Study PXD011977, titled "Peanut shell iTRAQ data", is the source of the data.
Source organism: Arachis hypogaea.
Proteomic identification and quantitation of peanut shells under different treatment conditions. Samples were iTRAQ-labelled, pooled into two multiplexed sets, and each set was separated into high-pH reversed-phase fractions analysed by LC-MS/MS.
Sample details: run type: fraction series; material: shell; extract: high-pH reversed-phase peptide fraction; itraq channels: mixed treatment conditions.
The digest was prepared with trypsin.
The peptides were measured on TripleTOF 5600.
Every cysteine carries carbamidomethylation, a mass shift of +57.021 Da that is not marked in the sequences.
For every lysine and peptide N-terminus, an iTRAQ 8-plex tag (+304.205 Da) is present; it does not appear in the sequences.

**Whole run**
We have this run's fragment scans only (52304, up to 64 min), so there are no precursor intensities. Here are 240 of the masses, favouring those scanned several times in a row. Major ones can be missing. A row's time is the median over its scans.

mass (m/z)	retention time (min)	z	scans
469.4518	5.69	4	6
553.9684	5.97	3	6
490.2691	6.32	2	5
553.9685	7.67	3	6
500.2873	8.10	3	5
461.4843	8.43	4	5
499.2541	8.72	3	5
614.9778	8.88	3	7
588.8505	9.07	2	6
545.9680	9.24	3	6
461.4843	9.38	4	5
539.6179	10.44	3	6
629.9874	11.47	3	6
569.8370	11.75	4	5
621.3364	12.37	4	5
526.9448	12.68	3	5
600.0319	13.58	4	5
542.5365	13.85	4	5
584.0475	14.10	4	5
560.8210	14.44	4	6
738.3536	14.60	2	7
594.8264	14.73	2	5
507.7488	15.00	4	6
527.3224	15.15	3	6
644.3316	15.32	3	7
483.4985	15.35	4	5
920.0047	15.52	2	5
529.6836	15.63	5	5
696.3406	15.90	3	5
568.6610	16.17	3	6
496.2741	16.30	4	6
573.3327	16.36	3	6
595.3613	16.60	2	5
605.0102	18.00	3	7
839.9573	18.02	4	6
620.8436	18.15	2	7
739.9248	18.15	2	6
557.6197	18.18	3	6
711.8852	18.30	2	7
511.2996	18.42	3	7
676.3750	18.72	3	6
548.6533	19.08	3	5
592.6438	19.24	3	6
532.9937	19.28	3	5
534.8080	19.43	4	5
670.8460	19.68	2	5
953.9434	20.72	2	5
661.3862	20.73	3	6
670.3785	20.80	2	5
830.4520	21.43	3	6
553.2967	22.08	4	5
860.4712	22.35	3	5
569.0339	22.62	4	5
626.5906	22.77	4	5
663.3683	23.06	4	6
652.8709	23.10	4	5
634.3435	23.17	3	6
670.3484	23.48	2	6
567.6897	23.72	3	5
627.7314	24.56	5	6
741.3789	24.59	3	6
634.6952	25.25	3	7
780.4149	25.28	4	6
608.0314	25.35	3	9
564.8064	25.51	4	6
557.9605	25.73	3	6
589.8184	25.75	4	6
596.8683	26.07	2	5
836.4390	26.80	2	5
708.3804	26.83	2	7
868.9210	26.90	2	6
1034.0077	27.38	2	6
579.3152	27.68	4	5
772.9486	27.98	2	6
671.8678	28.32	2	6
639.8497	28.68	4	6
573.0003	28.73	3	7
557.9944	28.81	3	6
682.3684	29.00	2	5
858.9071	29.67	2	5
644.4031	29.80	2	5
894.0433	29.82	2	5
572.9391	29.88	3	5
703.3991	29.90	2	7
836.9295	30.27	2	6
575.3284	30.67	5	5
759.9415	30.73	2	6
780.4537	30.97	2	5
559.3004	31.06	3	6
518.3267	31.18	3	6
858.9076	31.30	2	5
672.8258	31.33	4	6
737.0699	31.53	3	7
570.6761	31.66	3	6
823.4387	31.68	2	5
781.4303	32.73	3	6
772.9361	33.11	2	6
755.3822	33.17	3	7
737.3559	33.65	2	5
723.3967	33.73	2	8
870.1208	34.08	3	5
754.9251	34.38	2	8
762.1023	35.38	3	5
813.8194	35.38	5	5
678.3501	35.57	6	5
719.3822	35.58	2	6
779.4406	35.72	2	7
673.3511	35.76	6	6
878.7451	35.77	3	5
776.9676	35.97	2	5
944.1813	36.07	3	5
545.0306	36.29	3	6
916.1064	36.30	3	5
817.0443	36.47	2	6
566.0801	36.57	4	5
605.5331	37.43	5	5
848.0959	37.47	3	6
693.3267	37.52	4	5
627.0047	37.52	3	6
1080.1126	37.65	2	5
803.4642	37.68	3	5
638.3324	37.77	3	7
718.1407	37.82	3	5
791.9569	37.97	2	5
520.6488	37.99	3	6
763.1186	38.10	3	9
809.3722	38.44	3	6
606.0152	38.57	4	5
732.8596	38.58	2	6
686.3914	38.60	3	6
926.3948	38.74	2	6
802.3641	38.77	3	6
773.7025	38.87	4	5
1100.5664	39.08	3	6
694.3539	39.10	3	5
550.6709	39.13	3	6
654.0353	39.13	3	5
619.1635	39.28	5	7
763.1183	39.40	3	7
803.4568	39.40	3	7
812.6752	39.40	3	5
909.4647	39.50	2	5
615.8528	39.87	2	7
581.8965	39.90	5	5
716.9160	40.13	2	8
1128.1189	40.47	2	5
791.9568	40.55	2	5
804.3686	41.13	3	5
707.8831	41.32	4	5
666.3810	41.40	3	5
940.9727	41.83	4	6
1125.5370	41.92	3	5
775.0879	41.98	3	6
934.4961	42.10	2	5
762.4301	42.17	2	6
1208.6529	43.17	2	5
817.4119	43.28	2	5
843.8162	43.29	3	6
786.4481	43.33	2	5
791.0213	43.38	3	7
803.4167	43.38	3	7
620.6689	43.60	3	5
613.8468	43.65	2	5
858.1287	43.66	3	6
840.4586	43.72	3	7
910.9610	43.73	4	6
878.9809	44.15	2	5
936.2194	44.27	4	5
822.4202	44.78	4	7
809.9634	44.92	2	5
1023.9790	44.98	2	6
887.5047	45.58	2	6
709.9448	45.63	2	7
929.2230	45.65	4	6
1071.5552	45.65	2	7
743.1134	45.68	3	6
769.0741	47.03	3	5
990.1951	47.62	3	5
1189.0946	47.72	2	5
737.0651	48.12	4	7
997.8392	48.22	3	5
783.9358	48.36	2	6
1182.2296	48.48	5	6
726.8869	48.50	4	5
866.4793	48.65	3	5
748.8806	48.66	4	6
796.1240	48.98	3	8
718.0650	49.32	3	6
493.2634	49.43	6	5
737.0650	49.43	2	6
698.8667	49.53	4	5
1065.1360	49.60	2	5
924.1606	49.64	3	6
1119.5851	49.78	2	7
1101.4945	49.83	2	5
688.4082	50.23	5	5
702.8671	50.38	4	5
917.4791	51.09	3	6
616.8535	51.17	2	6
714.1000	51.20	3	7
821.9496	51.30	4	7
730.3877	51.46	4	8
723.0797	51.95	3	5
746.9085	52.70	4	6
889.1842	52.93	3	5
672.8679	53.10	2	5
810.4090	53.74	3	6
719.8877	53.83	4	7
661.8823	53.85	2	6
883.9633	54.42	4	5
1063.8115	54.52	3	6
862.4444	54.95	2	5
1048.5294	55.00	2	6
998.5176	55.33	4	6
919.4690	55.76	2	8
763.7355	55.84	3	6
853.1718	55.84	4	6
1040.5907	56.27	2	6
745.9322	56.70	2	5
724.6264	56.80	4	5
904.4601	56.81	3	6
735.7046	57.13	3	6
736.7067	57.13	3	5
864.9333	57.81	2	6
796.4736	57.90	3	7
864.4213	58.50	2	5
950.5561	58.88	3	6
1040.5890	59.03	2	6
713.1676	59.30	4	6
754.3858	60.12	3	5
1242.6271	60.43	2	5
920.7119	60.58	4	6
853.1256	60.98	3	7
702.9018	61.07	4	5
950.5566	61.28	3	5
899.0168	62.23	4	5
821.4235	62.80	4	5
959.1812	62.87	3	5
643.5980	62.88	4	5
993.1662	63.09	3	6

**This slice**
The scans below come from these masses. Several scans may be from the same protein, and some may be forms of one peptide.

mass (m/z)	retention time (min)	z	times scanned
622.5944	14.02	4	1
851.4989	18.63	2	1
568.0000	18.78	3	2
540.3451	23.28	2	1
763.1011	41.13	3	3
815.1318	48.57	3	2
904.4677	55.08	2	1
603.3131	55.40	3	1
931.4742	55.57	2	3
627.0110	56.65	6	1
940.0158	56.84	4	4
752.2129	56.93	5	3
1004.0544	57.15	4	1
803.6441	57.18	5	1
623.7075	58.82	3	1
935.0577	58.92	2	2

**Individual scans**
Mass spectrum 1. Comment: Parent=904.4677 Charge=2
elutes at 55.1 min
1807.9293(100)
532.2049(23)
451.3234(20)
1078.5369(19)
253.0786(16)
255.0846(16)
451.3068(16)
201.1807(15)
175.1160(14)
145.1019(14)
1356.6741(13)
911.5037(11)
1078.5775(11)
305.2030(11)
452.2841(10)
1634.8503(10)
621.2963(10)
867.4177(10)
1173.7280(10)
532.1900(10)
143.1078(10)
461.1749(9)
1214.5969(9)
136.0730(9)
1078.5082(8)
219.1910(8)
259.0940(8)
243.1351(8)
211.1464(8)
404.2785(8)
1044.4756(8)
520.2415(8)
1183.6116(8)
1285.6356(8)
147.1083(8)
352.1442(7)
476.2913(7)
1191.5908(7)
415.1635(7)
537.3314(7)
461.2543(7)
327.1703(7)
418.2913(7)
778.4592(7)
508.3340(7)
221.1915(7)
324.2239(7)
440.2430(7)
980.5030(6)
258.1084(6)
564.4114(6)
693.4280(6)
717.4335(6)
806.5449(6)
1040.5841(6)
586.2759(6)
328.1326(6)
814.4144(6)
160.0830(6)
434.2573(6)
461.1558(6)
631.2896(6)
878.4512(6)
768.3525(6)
Candidate sequences:
* FAAGLFEFPFSDR (confidence 0.90)
Protein: Uncharacterized protein (Ahy_B01g051872, A0A445AN76)
Labelled peaks: 175.1160 -> y1; 621.2963 -> y5; 768.3525 -> y6; 1044.4756 -> y8; 1214.5969 -> y10; 1285.6356 -> y11; 1356.6741 -> y12; 452.2841 -> b1; 1040.5841 -> b7

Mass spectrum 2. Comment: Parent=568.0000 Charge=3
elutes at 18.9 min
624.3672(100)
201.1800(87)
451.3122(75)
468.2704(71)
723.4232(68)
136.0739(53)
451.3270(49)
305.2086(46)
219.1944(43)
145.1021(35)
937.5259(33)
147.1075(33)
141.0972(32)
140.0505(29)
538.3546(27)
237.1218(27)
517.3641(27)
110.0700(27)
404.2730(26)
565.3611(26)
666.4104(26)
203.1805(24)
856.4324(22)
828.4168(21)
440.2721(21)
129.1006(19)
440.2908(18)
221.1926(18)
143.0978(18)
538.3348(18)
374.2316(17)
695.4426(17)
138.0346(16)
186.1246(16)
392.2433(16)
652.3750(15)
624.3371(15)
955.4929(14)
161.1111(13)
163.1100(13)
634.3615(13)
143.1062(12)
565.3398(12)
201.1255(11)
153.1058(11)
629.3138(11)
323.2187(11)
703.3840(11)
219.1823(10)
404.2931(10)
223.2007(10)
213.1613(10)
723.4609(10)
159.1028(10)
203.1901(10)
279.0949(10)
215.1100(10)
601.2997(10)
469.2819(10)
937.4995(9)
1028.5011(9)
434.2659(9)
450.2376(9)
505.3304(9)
Candidate sequences:
* YVGVVDVTNK (confidence 0.99)
Protein: ACT domain-containing protein (Ahy_B03g068763, A0A445AAT5)
Labelled peaks: 451.3122 -> y1; 565.3611 -> y2; 666.4104 -> y3; 468.2704 -> b1; 624.3672 -> b3; 723.4232 -> b4; 937.5259 -> b6; 374.2316 -> y4-H2O 2+; 136.0739 -> imm(Y)

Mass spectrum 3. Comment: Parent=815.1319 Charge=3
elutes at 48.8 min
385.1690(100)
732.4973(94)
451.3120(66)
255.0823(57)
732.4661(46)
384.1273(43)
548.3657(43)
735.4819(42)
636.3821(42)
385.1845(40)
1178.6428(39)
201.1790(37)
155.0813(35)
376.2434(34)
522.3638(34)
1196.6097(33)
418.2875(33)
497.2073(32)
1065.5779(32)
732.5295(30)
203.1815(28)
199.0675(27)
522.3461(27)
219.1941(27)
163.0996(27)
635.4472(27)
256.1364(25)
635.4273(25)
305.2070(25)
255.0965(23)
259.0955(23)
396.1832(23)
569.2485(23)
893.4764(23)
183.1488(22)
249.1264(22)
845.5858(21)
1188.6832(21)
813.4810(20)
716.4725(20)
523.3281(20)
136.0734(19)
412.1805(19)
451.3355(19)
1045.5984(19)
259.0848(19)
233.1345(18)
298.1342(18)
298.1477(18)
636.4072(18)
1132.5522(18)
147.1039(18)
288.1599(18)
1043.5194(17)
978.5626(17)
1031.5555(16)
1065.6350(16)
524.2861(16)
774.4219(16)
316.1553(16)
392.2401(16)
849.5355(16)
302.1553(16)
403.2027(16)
Candidate sequences:
* AFLVNESMPGFTLPLAK (confidence 0.99)
Protein: PWWP domain-containing protein (Ahy_A05g023441, A0A445D3X3)
Labelled peaks: 451.3120 -> y1; 522.3638 -> y2; 635.4472 -> y3; 732.4973 -> y4; 845.5858 -> y5; 376.2434 -> b1; 523.3281 -> b2; 636.4072 -> b3; 735.4819 -> b4; 849.5355 -> b5; 978.5626 -> b6; 1065.5779 -> b7; 1196.6097 -> b8; 1178.6428 -> b8-H2O; 403.2027 -> int(PGFT)

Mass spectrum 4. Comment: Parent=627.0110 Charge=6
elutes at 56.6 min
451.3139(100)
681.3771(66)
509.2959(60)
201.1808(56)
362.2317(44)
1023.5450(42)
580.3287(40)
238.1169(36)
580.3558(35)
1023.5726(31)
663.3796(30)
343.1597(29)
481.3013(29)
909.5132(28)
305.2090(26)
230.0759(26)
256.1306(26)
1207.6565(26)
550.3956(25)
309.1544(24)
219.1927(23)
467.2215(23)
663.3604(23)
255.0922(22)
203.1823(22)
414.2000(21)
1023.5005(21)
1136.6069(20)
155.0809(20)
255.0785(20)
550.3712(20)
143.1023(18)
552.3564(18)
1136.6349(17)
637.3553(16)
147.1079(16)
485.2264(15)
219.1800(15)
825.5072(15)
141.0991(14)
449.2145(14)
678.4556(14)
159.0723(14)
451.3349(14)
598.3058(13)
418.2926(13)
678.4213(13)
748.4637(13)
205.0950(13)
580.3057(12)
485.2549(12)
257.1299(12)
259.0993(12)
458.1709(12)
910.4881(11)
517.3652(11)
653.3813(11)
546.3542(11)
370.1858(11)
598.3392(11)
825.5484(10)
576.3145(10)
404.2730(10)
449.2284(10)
Candidate sequences:
* GFATIDNLALVNVEGTGMAGVPGTASAIFGAVK (confidence 0.90)
Protein: ACT domain-containing protein (Ahy_B03g068763, A0A445AAT5)
Labelled peaks: 451.3139 -> y1; 550.3956 -> y2; 678.4556 -> y4; 825.5072 -> y5; 663.3796 -> y11 2+; 362.2317 -> b1; 509.2959 -> b2; 580.3287 -> b3; 681.3771 -> b4; 909.5132 -> b6; 1023.5450 -> b7; 1136.6349 -> b8; 1207.6565 -> b9; 910.4881 -> y17-H2O 2+; 481.3013 -> a2; 343.1597 -> int(IDN); 305.2090 -> tag ion

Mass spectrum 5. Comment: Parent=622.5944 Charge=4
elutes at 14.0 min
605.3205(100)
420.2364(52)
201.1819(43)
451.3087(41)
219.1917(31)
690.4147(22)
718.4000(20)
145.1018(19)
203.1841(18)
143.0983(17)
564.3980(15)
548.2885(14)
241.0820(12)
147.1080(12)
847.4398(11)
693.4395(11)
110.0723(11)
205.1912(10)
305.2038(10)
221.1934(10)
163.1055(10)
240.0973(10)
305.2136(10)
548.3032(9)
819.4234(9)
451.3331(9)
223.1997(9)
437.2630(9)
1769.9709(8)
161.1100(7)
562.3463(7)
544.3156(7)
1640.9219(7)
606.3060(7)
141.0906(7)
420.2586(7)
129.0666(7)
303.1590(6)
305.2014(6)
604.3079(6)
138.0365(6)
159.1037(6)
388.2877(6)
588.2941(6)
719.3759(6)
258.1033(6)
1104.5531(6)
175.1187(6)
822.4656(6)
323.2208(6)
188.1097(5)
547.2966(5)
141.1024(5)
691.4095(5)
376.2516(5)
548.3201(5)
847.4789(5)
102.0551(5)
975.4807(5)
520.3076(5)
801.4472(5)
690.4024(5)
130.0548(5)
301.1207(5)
Candidate sequences:
* DQGLEQEKEEELK (confidence 0.99)
Protein: PWWP domain-containing protein (Ahy_A05g023441, A0A445D3X3)
Labelled peaks: 451.3087 -> y1; 564.3980 -> y2; 693.4395 -> y3; 1640.9219 -> y8; 1769.9709 -> y9; 420.2364 -> b1; 548.3032 -> b2; 605.3205 -> b3; 718.4000 -> b4; 847.4398 -> b5; 1104.5531 -> b7; 588.2941 -> b3-NH3; 520.3076 -> a2; 690.4024 -> a4; 102.0551 -> imm(E); 305.2136 -> tag ion

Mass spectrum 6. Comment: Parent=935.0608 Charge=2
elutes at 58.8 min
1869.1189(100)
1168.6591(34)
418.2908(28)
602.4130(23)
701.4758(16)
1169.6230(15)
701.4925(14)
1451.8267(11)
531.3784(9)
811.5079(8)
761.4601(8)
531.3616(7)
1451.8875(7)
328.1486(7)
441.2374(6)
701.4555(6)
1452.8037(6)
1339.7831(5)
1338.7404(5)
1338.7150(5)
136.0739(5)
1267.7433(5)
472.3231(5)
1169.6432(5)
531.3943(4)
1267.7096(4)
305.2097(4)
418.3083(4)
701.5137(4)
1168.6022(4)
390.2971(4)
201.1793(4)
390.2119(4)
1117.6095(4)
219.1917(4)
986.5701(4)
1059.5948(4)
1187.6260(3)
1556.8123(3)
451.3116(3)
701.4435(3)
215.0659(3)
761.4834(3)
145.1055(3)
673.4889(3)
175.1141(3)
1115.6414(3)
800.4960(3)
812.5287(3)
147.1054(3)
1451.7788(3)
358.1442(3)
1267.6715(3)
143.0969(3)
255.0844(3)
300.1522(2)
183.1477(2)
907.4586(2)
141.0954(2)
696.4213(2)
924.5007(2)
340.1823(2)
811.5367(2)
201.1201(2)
Candidate sequences:
* LLAVPMEPLELLAR (confidence 0.90)
Protein: a variant or close relative of PWWP domain-containing protein (Ahy_A05g023441, A0A445D3X3)
Labelled peaks: 472.3231 -> y4; 811.5079 -> y7; 1168.6591 -> y10; 1267.7096 -> y11; 1338.7404 -> y12; 1451.8267 -> y13; 418.2908 -> b1; 531.3784 -> b2; 602.4130 -> b3; 701.4925 -> b4; 390.2971 -> a1; 673.4889 -> a4; 1869.1189 -> parent; 358.1442 -> int(PME); 305.2097 -> tag ion

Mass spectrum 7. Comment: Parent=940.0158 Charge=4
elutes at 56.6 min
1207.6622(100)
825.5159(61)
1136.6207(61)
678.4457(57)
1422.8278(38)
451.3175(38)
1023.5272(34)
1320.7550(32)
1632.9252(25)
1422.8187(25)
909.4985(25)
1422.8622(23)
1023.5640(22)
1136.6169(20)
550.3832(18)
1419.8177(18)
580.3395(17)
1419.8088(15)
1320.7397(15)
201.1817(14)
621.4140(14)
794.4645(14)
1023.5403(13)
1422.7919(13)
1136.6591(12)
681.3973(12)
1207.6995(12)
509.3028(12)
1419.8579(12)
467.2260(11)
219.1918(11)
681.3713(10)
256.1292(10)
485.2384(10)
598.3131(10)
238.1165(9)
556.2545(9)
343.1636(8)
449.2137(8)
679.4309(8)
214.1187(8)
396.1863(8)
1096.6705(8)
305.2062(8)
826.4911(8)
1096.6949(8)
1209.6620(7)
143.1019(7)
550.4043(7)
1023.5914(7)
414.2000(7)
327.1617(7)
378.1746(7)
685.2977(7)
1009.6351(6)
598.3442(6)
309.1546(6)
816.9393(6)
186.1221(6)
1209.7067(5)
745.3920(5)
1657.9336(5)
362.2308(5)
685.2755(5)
The same neutral mass as scan 4, at another charge and at about the same time. Shared peaks include scan 4's b6, b7, b8, b9, y1, y2, y4 and y5.
Candidate sequences:
* GFATIDNLALVNVEGTGMAGVPGTASAIFGAVK (confidence 0.99)
Protein: ACT domain-containing protein (Ahy_B03g068763, A0A445AAT5)
Labelled peaks: 451.3175 -> y1; 550.3832 -> y2; 678.4457 -> y4; 825.5159 -> y5; 1009.6351 -> y7; 1096.6705 -> y8; 1422.8278 -> y12; 362.2308 -> b1; 509.3028 -> b2; 580.3395 -> b3; 794.4645 -> b5; 909.4985 -> b6; 1023.5403 -> b7; 1136.6207 -> b8; 1207.6622 -> b9; 1320.7397 -> b10; 1419.8177 -> b11; 1632.9252 -> b13; 186.1221 -> int(VN-CO); 214.1187 -> int(VN); 238.1165 -> int(PGT-H2O); 256.1292 -> int(PGT); 343.1636 -> int(IDN); 414.2000 -> int(DNLA); 485.2384 -> int(PGTASA)

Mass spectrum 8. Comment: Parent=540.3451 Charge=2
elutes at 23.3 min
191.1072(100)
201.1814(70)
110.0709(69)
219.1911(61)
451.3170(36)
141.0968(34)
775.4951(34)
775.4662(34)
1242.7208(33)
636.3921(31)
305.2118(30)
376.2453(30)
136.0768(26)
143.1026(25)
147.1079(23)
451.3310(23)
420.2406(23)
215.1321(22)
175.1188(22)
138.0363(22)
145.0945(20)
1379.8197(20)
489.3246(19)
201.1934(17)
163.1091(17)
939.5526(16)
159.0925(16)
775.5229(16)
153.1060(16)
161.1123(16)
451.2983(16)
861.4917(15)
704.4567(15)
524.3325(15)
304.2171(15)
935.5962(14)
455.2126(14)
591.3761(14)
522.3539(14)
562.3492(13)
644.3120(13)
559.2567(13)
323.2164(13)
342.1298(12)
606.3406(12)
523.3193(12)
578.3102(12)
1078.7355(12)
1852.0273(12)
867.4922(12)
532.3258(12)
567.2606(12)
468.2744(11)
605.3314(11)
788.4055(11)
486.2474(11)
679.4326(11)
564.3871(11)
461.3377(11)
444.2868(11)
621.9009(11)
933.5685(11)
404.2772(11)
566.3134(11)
Candidate sequences:
* AIFLGVR (confidence 0.85)
Protein: FAD synthase (Ahy_B06g082569, A0A444YNV4)
Labelled peaks: 175.1188 -> y1; 444.2868 -> y4; 704.4567 -> y6; 376.2453 -> b1; 489.3246 -> b2; 636.3921 -> b3; 461.3377 -> a2

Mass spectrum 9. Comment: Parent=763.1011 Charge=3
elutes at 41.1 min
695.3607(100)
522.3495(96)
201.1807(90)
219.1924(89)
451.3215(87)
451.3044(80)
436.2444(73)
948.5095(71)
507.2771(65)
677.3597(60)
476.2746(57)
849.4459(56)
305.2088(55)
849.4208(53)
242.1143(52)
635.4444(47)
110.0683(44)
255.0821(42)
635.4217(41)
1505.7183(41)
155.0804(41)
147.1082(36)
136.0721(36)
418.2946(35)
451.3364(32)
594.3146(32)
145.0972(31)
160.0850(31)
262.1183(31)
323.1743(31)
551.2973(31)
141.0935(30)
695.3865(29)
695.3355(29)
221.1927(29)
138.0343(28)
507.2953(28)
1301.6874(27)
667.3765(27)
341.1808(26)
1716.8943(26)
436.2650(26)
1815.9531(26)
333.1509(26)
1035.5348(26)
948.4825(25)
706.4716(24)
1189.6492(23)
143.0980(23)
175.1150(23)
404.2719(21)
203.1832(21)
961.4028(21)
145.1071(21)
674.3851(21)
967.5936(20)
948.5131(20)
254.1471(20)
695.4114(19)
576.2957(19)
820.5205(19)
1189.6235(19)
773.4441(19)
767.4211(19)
Candidate sequences:
* MASTPGVSATLFNALAK (confidence 0.99)
Protein: ACT domain-containing protein (Ahy_B03g068763, A0A445AAT5)
Labelled peaks: 451.3215 -> y1; 522.3495 -> y2; 635.4444 -> y3; 706.4716 -> y4; 820.5205 -> y5; 967.5936 -> y6; 507.2953 -> b2; 594.3146 -> b3; 695.3607 -> b4; 849.4459 -> b6; 948.5131 -> b7; 1035.5348 -> b8; 677.3597 -> b4-H2O; 1189.6235 -> b10-H2O; 667.3765 -> a4; 341.1808 -> int(PGVS)

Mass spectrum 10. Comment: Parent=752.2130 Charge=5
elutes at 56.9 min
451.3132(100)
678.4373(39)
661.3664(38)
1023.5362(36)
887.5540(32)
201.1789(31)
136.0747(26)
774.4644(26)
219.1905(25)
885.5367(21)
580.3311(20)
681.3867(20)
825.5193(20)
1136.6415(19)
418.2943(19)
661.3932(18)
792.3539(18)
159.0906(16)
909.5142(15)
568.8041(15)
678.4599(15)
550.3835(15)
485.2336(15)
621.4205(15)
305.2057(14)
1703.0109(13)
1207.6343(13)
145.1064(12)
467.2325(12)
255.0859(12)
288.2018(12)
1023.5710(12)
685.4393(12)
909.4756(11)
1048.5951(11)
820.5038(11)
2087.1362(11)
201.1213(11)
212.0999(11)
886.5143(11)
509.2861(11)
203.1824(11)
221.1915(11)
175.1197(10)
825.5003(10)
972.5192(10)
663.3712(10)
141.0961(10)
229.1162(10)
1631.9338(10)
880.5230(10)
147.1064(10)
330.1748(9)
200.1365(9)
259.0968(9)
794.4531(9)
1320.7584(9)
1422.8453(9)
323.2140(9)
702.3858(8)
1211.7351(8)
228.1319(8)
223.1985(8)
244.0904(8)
Same neutral mass as scan 7, in a different charge state and at about the same time. The peaks in common include scan 7's b7, b8, b10, y1, y2, y4, y5 and y12.
Candidate sequences:
* GFATIDNLALVNVEGTGMAGVPGTASAIFGAVK (confidence 0.90)
Protein: ACT domain-containing protein (Ahy_B03g068763, A0A445AAT5)
Labelled peaks: 451.3132 -> y1; 550.3835 -> y2; 621.4205 -> y3; 678.4373 -> y4; 825.5193 -> y5; 1422.8453 -> y12; 580.3311 -> b3; 681.3867 -> b4; 909.5142 -> b6; 1023.5362 -> b7; 1136.6415 -> b8; 1320.7584 -> b10; 1631.9338 -> y15-H2O; 663.3712 -> b4-H2O; 228.1319 -> int(AGV); 485.2336 -> int(PGTASA)

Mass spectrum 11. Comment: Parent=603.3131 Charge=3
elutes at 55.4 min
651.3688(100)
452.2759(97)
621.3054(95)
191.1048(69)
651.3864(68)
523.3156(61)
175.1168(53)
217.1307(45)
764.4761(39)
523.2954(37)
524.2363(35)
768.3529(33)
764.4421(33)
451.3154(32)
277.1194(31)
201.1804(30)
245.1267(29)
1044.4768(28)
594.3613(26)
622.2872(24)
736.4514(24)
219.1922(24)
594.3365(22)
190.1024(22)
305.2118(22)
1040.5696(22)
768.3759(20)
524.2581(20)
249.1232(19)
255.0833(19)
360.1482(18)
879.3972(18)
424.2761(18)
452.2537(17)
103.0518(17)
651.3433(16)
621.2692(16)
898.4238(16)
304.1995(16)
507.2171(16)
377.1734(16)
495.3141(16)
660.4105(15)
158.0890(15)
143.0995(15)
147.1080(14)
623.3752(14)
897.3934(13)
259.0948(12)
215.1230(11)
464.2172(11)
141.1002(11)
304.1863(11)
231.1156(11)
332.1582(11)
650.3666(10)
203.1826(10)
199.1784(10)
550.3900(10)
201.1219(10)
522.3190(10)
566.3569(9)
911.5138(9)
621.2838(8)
Same neutral mass as scan 1, in a different charge state and at about the same time. Shared peaks include that scan's b1, b7, y1, y5 and y8.
Candidate sequences:
* FAAGLFEFPFSDR (confidence 0.99)
Protein: Uncharacterized protein (Ahy_B01g051872, A0A445AN76)
Labelled peaks: 175.1168 -> y1; 377.1734 -> y3; 524.2363 -> y4; 621.3054 -> y5; 768.3759 -> y6; 897.3934 -> y7; 1044.4768 -> y8; 452.2759 -> b1; 523.3156 -> b2; 594.3613 -> b3; 651.3688 -> b4; 764.4761 -> b5; 911.5138 -> b6; 1040.5696 -> b7; 158.0890 -> y1-NH3; 360.1482 -> y3-NH3; 507.2171 -> y4-NH3; 879.3972 -> y7-H2O; 424.2761 -> a1; 495.3141 -> a2; 566.3569 -> a3; 623.3752 -> a4; 217.1307 -> int(FP-CO); 245.1267 -> int(FP); 332.1582 -> int(PFS); 305.2118 -> tag ion

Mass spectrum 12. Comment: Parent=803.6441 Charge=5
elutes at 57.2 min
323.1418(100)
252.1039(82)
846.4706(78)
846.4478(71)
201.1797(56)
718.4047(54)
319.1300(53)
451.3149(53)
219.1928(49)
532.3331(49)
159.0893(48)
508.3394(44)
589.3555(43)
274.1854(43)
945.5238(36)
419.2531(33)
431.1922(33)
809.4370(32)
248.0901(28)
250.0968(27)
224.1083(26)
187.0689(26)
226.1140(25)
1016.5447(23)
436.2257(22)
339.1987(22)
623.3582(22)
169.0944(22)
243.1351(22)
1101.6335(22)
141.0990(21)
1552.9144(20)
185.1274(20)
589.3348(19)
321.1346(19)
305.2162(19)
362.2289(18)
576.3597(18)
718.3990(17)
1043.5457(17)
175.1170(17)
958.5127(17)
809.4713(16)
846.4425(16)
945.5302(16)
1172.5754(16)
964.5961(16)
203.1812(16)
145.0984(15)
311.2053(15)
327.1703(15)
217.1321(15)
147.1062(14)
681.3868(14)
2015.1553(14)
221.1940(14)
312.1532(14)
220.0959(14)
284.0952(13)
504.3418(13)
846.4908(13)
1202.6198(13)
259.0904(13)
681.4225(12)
Candidate sequences:
* GGLGEQVAASGISVWNPAFDVTPAGLIHGIITEK via the M+1 peak (confidence 0.80)
* GGLGEQVAASGISVWN(deam)PAFDVTPAGLIHGIITEK (confidence 0.10)
A deamidated peptide is hard to tell from a heavier isotope of the unmodified one.
Protein: Methylthioribose-1-phosphate isomerase (Ahy_A08g040718, A0A445C039)
Labelled peaks, taking the likeliest candidate: 451.3149 -> y1; 964.5961 -> y6; 1101.6335 -> y7; 1552.9144 -> y12; 623.3582 -> y15 3+; 2015.1553 -> y16; 362.2289 -> b1; 419.2531 -> b2; 532.3331 -> b3; 589.3555 -> b4; 718.4047 -> b5; 846.4706 -> b6; 945.5302 -> b7; 1016.5447 -> b8; 504.3418 -> a3; 339.1987 -> int(PAGL); 431.1922 -> int(PAFD); 159.0893 -> imm(W)

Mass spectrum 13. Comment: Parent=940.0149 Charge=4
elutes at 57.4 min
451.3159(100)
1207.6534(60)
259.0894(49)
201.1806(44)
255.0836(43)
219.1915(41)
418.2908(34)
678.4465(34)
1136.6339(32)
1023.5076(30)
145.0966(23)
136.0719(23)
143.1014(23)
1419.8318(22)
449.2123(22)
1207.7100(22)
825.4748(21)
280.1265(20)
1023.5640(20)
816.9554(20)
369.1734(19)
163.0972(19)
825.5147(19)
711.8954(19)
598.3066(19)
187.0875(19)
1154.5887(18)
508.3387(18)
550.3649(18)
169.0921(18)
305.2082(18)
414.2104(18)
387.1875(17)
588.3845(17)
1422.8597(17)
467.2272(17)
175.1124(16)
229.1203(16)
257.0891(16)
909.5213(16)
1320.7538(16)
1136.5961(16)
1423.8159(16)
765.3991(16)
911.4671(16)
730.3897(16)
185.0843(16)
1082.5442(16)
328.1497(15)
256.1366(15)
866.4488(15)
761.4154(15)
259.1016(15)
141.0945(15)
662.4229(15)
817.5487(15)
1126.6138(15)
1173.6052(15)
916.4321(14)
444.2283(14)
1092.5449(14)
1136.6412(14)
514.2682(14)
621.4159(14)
The same neutral mass as scan 10, in a different charge state. Shared peaks include scan 10's b8, b10, y1, y3, y4 and y5.
Candidate sequences:
* GFATIDNLALVNVEGTGMAGVPGTASAIFGAVK (confidence 0.90)
Protein: ACT domain-containing protein (Ahy_B03g068763, A0A445AAT5)
Labelled peaks: 451.3159 -> y1; 621.4159 -> y3; 678.4465 -> y4; 825.5147 -> y5; 825.4748 -> y15 2+; 1136.6339 -> b8; 1207.6534 -> b9; 1320.7538 -> b10; 1419.8318 -> b11; 816.9554 -> y15-NH3 2+; 387.1875 -> int(VEGT)

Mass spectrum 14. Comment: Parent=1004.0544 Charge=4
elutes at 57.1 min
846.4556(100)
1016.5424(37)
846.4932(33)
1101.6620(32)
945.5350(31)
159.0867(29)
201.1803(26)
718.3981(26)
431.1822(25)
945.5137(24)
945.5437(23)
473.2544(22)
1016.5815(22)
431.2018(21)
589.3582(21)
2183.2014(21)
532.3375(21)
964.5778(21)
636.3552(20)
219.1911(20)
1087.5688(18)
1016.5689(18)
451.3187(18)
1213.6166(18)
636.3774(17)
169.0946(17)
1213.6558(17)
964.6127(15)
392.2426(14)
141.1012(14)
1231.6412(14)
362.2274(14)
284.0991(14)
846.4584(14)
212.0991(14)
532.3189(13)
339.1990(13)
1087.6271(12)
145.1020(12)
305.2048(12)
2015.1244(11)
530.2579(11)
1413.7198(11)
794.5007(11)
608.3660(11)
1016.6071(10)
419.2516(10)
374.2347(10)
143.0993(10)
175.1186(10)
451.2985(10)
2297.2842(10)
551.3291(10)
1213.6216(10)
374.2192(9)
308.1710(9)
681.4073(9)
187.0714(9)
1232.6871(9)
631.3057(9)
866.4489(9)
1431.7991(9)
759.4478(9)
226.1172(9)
Candidate sequences:
* GGLGEQVAASGISVWNPAFDVTPAGLIHGIITEK (confidence 0.99)
Protein: Methylthioribose-1-phosphate isomerase (Ahy_A08g040718, A0A445C039)
Labelled peaks: 451.3187 -> y1; 681.4073 -> y3; 794.5007 -> y4; 964.6127 -> y6; 1101.6620 -> y7; 551.3291 -> y7 2+; 2015.1244 -> y16; 2183.2014 -> y18; 2297.2842 -> y19; 362.2274 -> b1; 419.2516 -> b2; 532.3375 -> b3; 589.3582 -> b4; 718.3981 -> b5; 846.4584 -> b6; 945.5350 -> b7; 1016.5689 -> b8; 1231.6412 -> b11; 1431.7991 -> b13; 1213.6558 -> b11-H2O; 226.1172 -> int(PAG); 308.1710 -> int(IHG); 339.1990 -> int(PAGL); 530.2579 -> int(PAFDV); 631.3057 -> int(PAFDVT)

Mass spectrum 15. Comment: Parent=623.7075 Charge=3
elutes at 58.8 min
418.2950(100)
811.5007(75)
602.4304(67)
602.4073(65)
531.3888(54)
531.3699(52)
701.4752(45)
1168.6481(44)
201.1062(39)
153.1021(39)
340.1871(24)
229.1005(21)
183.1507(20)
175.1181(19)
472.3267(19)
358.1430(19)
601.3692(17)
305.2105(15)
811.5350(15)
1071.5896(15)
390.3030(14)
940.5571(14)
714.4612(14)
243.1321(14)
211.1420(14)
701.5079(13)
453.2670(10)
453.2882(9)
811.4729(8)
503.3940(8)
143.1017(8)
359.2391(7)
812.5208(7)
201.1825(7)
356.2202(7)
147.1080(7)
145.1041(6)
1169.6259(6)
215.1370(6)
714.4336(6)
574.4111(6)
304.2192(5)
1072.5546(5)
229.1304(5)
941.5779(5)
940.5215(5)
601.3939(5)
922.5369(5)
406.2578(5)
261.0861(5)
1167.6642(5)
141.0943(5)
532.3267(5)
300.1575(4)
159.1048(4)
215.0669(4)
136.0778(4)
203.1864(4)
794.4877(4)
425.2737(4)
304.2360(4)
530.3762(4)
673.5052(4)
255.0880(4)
Same neutral mass as scan 6, at another charge and at about the same time. Recurring here: that scan's b1, b2, b3, y4, y7 and y10.
Candidate sequences:
* LLAVPMEPLELLAR (confidence 0.99)
Protein: a variant or close relative of PWWP domain-containing protein (Ahy_A05g023441, A0A445D3X3)
Labelled peaks: 175.1181 -> y1; 359.2391 -> y3; 472.3267 -> y4; 601.3692 -> y5; 714.4612 -> y6; 811.5007 -> y7; 406.2578 -> y7 2+; 940.5571 -> y8; 1071.5896 -> y9; 1168.6481 -> y10; 418.2950 -> b1; 531.3888 -> b2; 602.4073 -> b3; 701.4752 -> b4; 229.1304 -> y2-NH3; 794.4877 -> y7-NH3; 922.5369 -> y8-H2O; 390.3030 -> a1; 503.3940 -> a2; 201.1062 -> int(PM-CO); 229.1005 -> int(PM); 340.1871 -> int(EPL); 356.2202 -> int(LEL); 358.1430 -> int(PME)

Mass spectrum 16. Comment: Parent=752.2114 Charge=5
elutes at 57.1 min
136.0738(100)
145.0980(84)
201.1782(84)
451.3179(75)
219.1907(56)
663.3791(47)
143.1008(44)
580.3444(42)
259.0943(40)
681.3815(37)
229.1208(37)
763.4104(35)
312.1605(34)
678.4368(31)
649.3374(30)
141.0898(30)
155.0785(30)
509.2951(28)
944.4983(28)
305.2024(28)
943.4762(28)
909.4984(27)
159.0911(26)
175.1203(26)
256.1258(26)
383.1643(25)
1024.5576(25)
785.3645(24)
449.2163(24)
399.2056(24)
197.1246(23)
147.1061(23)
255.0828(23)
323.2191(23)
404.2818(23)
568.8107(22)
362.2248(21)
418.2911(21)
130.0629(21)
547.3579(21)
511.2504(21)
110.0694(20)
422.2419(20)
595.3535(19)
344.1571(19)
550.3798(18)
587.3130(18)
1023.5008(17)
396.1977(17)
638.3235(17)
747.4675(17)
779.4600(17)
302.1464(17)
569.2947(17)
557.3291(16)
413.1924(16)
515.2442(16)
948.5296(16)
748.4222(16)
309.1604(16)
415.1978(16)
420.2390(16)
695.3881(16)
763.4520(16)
The same neutral mass as scan 4, at another charge and at about the same time. The peaks in common include that scan's b1, b2, b4, b6, y1 and y11 2+.
Candidate sequences:
* GFATIDNLALVNVEGTGMAGVPGTASAIFGAVK (confidence 0.90)
Protein: ACT domain-containing protein (Ahy_B03g068763, A0A445AAT5)
Labelled peaks: 451.3179 -> y1; 550.3798 -> y2; 678.4368 -> y4; 663.3791 -> y11 2+; 362.2248 -> b1; 509.2951 -> b2; 580.3444 -> b3; 681.3815 -> b4; 909.4984 -> b6

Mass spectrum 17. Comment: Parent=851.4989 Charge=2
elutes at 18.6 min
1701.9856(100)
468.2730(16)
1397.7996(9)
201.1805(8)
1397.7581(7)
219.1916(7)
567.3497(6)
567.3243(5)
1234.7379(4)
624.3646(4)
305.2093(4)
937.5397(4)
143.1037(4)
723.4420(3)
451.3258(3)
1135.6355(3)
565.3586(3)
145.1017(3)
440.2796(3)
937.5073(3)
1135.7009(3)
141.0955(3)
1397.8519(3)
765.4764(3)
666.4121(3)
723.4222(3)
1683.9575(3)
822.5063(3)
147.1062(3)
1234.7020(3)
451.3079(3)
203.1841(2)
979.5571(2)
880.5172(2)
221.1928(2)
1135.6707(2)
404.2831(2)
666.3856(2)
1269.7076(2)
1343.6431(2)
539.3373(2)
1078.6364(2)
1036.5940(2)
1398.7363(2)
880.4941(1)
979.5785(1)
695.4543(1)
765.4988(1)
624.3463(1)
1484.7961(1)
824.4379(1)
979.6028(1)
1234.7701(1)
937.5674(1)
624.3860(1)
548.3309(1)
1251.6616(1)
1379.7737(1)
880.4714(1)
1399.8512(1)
The same neutral mass as scan 2, at another charge and at about the same time. Recurring here: that scan's b1, b3, b6, y2 and y3.
Candidate sequences:
* YVGVVDVTNK (confidence 0.99)
Protein: ACT domain-containing protein (Ahy_B03g068763, A0A445AAT5)
Labelled peaks: 451.3258 -> y1; 565.3586 -> y2; 666.4121 -> y3; 765.4764 -> y4; 880.4941 -> y5; 979.5785 -> y6; 1078.6364 -> y7; 1135.6707 -> y8; 1234.7379 -> y9; 468.2730 -> b1; 567.3497 -> b2; 624.3646 -> b3; 723.4420 -> b4; 822.5063 -> b5; 937.5397 -> b6; 1036.5940 -> b7; 548.3309 -> y2-NH3; 440.2796 -> a1

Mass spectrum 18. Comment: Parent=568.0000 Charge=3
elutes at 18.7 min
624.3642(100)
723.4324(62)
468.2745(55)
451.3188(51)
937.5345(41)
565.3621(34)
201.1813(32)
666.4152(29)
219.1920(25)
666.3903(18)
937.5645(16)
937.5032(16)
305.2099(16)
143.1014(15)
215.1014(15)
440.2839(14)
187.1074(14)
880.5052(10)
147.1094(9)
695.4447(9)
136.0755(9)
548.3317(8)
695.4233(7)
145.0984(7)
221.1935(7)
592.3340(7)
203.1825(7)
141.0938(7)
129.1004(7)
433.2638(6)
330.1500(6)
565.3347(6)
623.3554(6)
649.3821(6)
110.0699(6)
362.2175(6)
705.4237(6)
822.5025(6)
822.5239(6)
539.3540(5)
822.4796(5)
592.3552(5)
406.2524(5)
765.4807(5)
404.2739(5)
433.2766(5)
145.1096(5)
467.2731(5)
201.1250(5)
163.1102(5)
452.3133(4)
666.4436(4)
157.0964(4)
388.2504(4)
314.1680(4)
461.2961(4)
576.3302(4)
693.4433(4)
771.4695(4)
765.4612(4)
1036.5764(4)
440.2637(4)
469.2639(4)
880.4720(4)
The same precursor as scan 2 and at about the same time. The peaks in common include scan 2's b1, b3, b4, b6, y1, y2 and y3.
Candidate sequences:
* YVGVVDVTNK (confidence 0.99)
Protein: ACT domain-containing protein (Ahy_B03g068763, A0A445AAT5)
Labelled peaks: 451.3188 -> y1; 565.3621 -> y2; 666.4152 -> y3; 765.4807 -> y4; 880.5052 -> y5; 468.2745 -> b1; 624.3642 -> b3; 723.4324 -> b4; 822.5025 -> b5; 937.5345 -> b6; 548.3317 -> y2-NH3; 649.3821 -> y3-NH3; 705.4237 -> b4-H2O; 440.2839 -> a1; 539.3540 -> a2; 695.4447 -> a4; 157.0964 -> int(VG); 187.1074 -> int(VD-CO); 201.1250 -> int(VT); 215.1014 -> int(VD); 136.0755 -> imm(Y)

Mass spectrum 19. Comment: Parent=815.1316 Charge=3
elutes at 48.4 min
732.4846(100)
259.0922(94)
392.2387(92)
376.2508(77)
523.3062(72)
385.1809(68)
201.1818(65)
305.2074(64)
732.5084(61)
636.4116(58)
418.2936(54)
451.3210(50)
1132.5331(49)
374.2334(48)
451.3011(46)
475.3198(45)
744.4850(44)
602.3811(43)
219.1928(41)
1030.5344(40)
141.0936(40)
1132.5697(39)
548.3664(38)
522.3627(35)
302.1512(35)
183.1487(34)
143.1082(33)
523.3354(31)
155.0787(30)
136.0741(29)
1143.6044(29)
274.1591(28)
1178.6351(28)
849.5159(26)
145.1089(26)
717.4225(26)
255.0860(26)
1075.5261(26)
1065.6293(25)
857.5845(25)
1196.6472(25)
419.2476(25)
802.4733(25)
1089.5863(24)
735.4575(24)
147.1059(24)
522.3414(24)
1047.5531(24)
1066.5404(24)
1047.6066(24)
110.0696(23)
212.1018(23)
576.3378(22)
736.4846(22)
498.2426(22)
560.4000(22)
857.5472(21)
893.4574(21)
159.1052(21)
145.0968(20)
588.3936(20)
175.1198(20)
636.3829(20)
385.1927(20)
The same precursor as scan 3 and at about the same time. The peaks in common include scan 3's b1, b3, b5, y1, y2 and y4.
Candidate sequences:
* AFLVNESMPGFTLPLAK (confidence 0.99)
Protein: PWWP domain-containing protein (Ahy_A05g023441, A0A445D3X3)
Labelled peaks: 451.3210 -> y1; 522.3627 -> y2; 732.4846 -> y4; 376.2508 -> b1; 636.4116 -> b3; 735.4575 -> b4; 849.5159 -> b5; 1196.6472 -> b8; 1178.6351 -> b8-H2O

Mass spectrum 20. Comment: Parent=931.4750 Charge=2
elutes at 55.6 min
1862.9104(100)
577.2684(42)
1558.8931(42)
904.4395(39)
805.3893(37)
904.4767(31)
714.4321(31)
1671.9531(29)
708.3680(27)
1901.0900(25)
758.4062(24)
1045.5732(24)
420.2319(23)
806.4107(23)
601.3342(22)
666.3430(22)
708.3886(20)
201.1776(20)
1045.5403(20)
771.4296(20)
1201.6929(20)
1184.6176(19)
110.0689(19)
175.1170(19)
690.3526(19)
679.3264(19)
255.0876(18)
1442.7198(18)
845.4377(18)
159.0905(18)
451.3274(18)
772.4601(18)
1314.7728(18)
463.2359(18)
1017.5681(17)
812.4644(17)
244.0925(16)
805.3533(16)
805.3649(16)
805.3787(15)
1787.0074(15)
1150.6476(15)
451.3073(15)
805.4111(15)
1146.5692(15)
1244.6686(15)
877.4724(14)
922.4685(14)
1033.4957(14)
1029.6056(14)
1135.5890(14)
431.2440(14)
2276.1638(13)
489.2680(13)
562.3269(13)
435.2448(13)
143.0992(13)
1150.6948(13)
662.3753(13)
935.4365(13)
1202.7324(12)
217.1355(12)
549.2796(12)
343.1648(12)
Candidate sequences:
* DGSDFSAAIMGALFR (confidence 0.60)
Protein: ACT domain-containing protein (Ahy_B03g068763, A0A445AAT5), if the peptide is right
Labelled peaks: 175.1170 -> y1; 1442.7198 -> y14; 420.2319 -> b1; 679.3264 -> b4; 431.2440 -> y8-NH3 2+; 922.4685 -> parent-H2O 2+

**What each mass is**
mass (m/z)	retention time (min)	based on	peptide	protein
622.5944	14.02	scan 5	DQGLEQEKEEELK	PWWP domain-containing protein (A0A445D3X3)
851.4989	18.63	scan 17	YVGVVDVTNK	ACT domain-containing protein (A0A445AAT5)
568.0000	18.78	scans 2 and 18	YVGVVDVTNK	ACT domain-containing protein (A0A445AAT5)
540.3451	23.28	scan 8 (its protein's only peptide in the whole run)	AIFLGVR	FAD synthase (A0A444YNV4) (rests on one peptide)
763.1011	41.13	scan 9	MASTPGVSATLFNALAK	ACT domain-containing protein (A0A445AAT5)
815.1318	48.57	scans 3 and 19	AFLVNESMPGFTLPLAK	PWWP domain-containing protein (A0A445D3X3)
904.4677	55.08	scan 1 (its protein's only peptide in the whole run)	FAAGLFEFPFSDR	Uncharacterized protein (A0A445AN76) (rests on one peptide)
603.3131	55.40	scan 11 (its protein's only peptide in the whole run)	FAAGLFEFPFSDR	Uncharacterized protein (A0A445AN76) (rests on one peptide)
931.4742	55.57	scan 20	DGSDFSAAIMGALFR (uncertain)	ACT domain-containing protein (A0A445AAT5), if the peptide is right
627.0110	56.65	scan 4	GFATIDNLALVNVEGTGMAGVPGTASAIFGAVK	ACT domain-containing protein (A0A445AAT5)
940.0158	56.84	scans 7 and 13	GFATIDNLALVNVEGTGMAGVPGTASAIFGAVK	ACT domain-containing protein (A0A445AAT5)
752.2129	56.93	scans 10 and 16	GFATIDNLALVNVEGTGMAGVPGTASAIFGAVK	ACT domain-containing protein (A0A445AAT5)
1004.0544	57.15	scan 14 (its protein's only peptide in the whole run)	GGLGEQVAASGISVWNPAFDVTPAGLIHGIITEK	Methylthioribose-1-phosphate isomerase (A0A445C039) (rests on one peptide)
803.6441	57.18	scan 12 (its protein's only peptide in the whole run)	GGLGEQVAASGISVWNPAFDVTPAGLIHGIITEK via the M+1 peak (uncertain)	Methylthioribose-1-phosphate isomerase (A0A445C039) (rests on one peptide)
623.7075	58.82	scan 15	LLAVPMEPLELLAR	a variant or close relative of PWWP domain-containing protein (A0A445D3X3)
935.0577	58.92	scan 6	LLAVPMEPLELLAR	a variant or close relative of PWWP domain-containing protein (A0A445D3X3)

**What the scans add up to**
- Scans 2, 4, 7, 9, 10, 13, 16, 17 and 18: 3 peptides of ACT domain-containing protein (Ahy_B03g068763, A0A445AAT5). These scans cover residues 416-448, 514-530 and 855-864 of its 932 residues. Scan 20 may belong here too.
- Scans 3, 5, 6, 15 and 19: 3 peptides of PWWP domain-containing protein (Ahy_A05g023441, A0A445D3X3) or of its close relatives.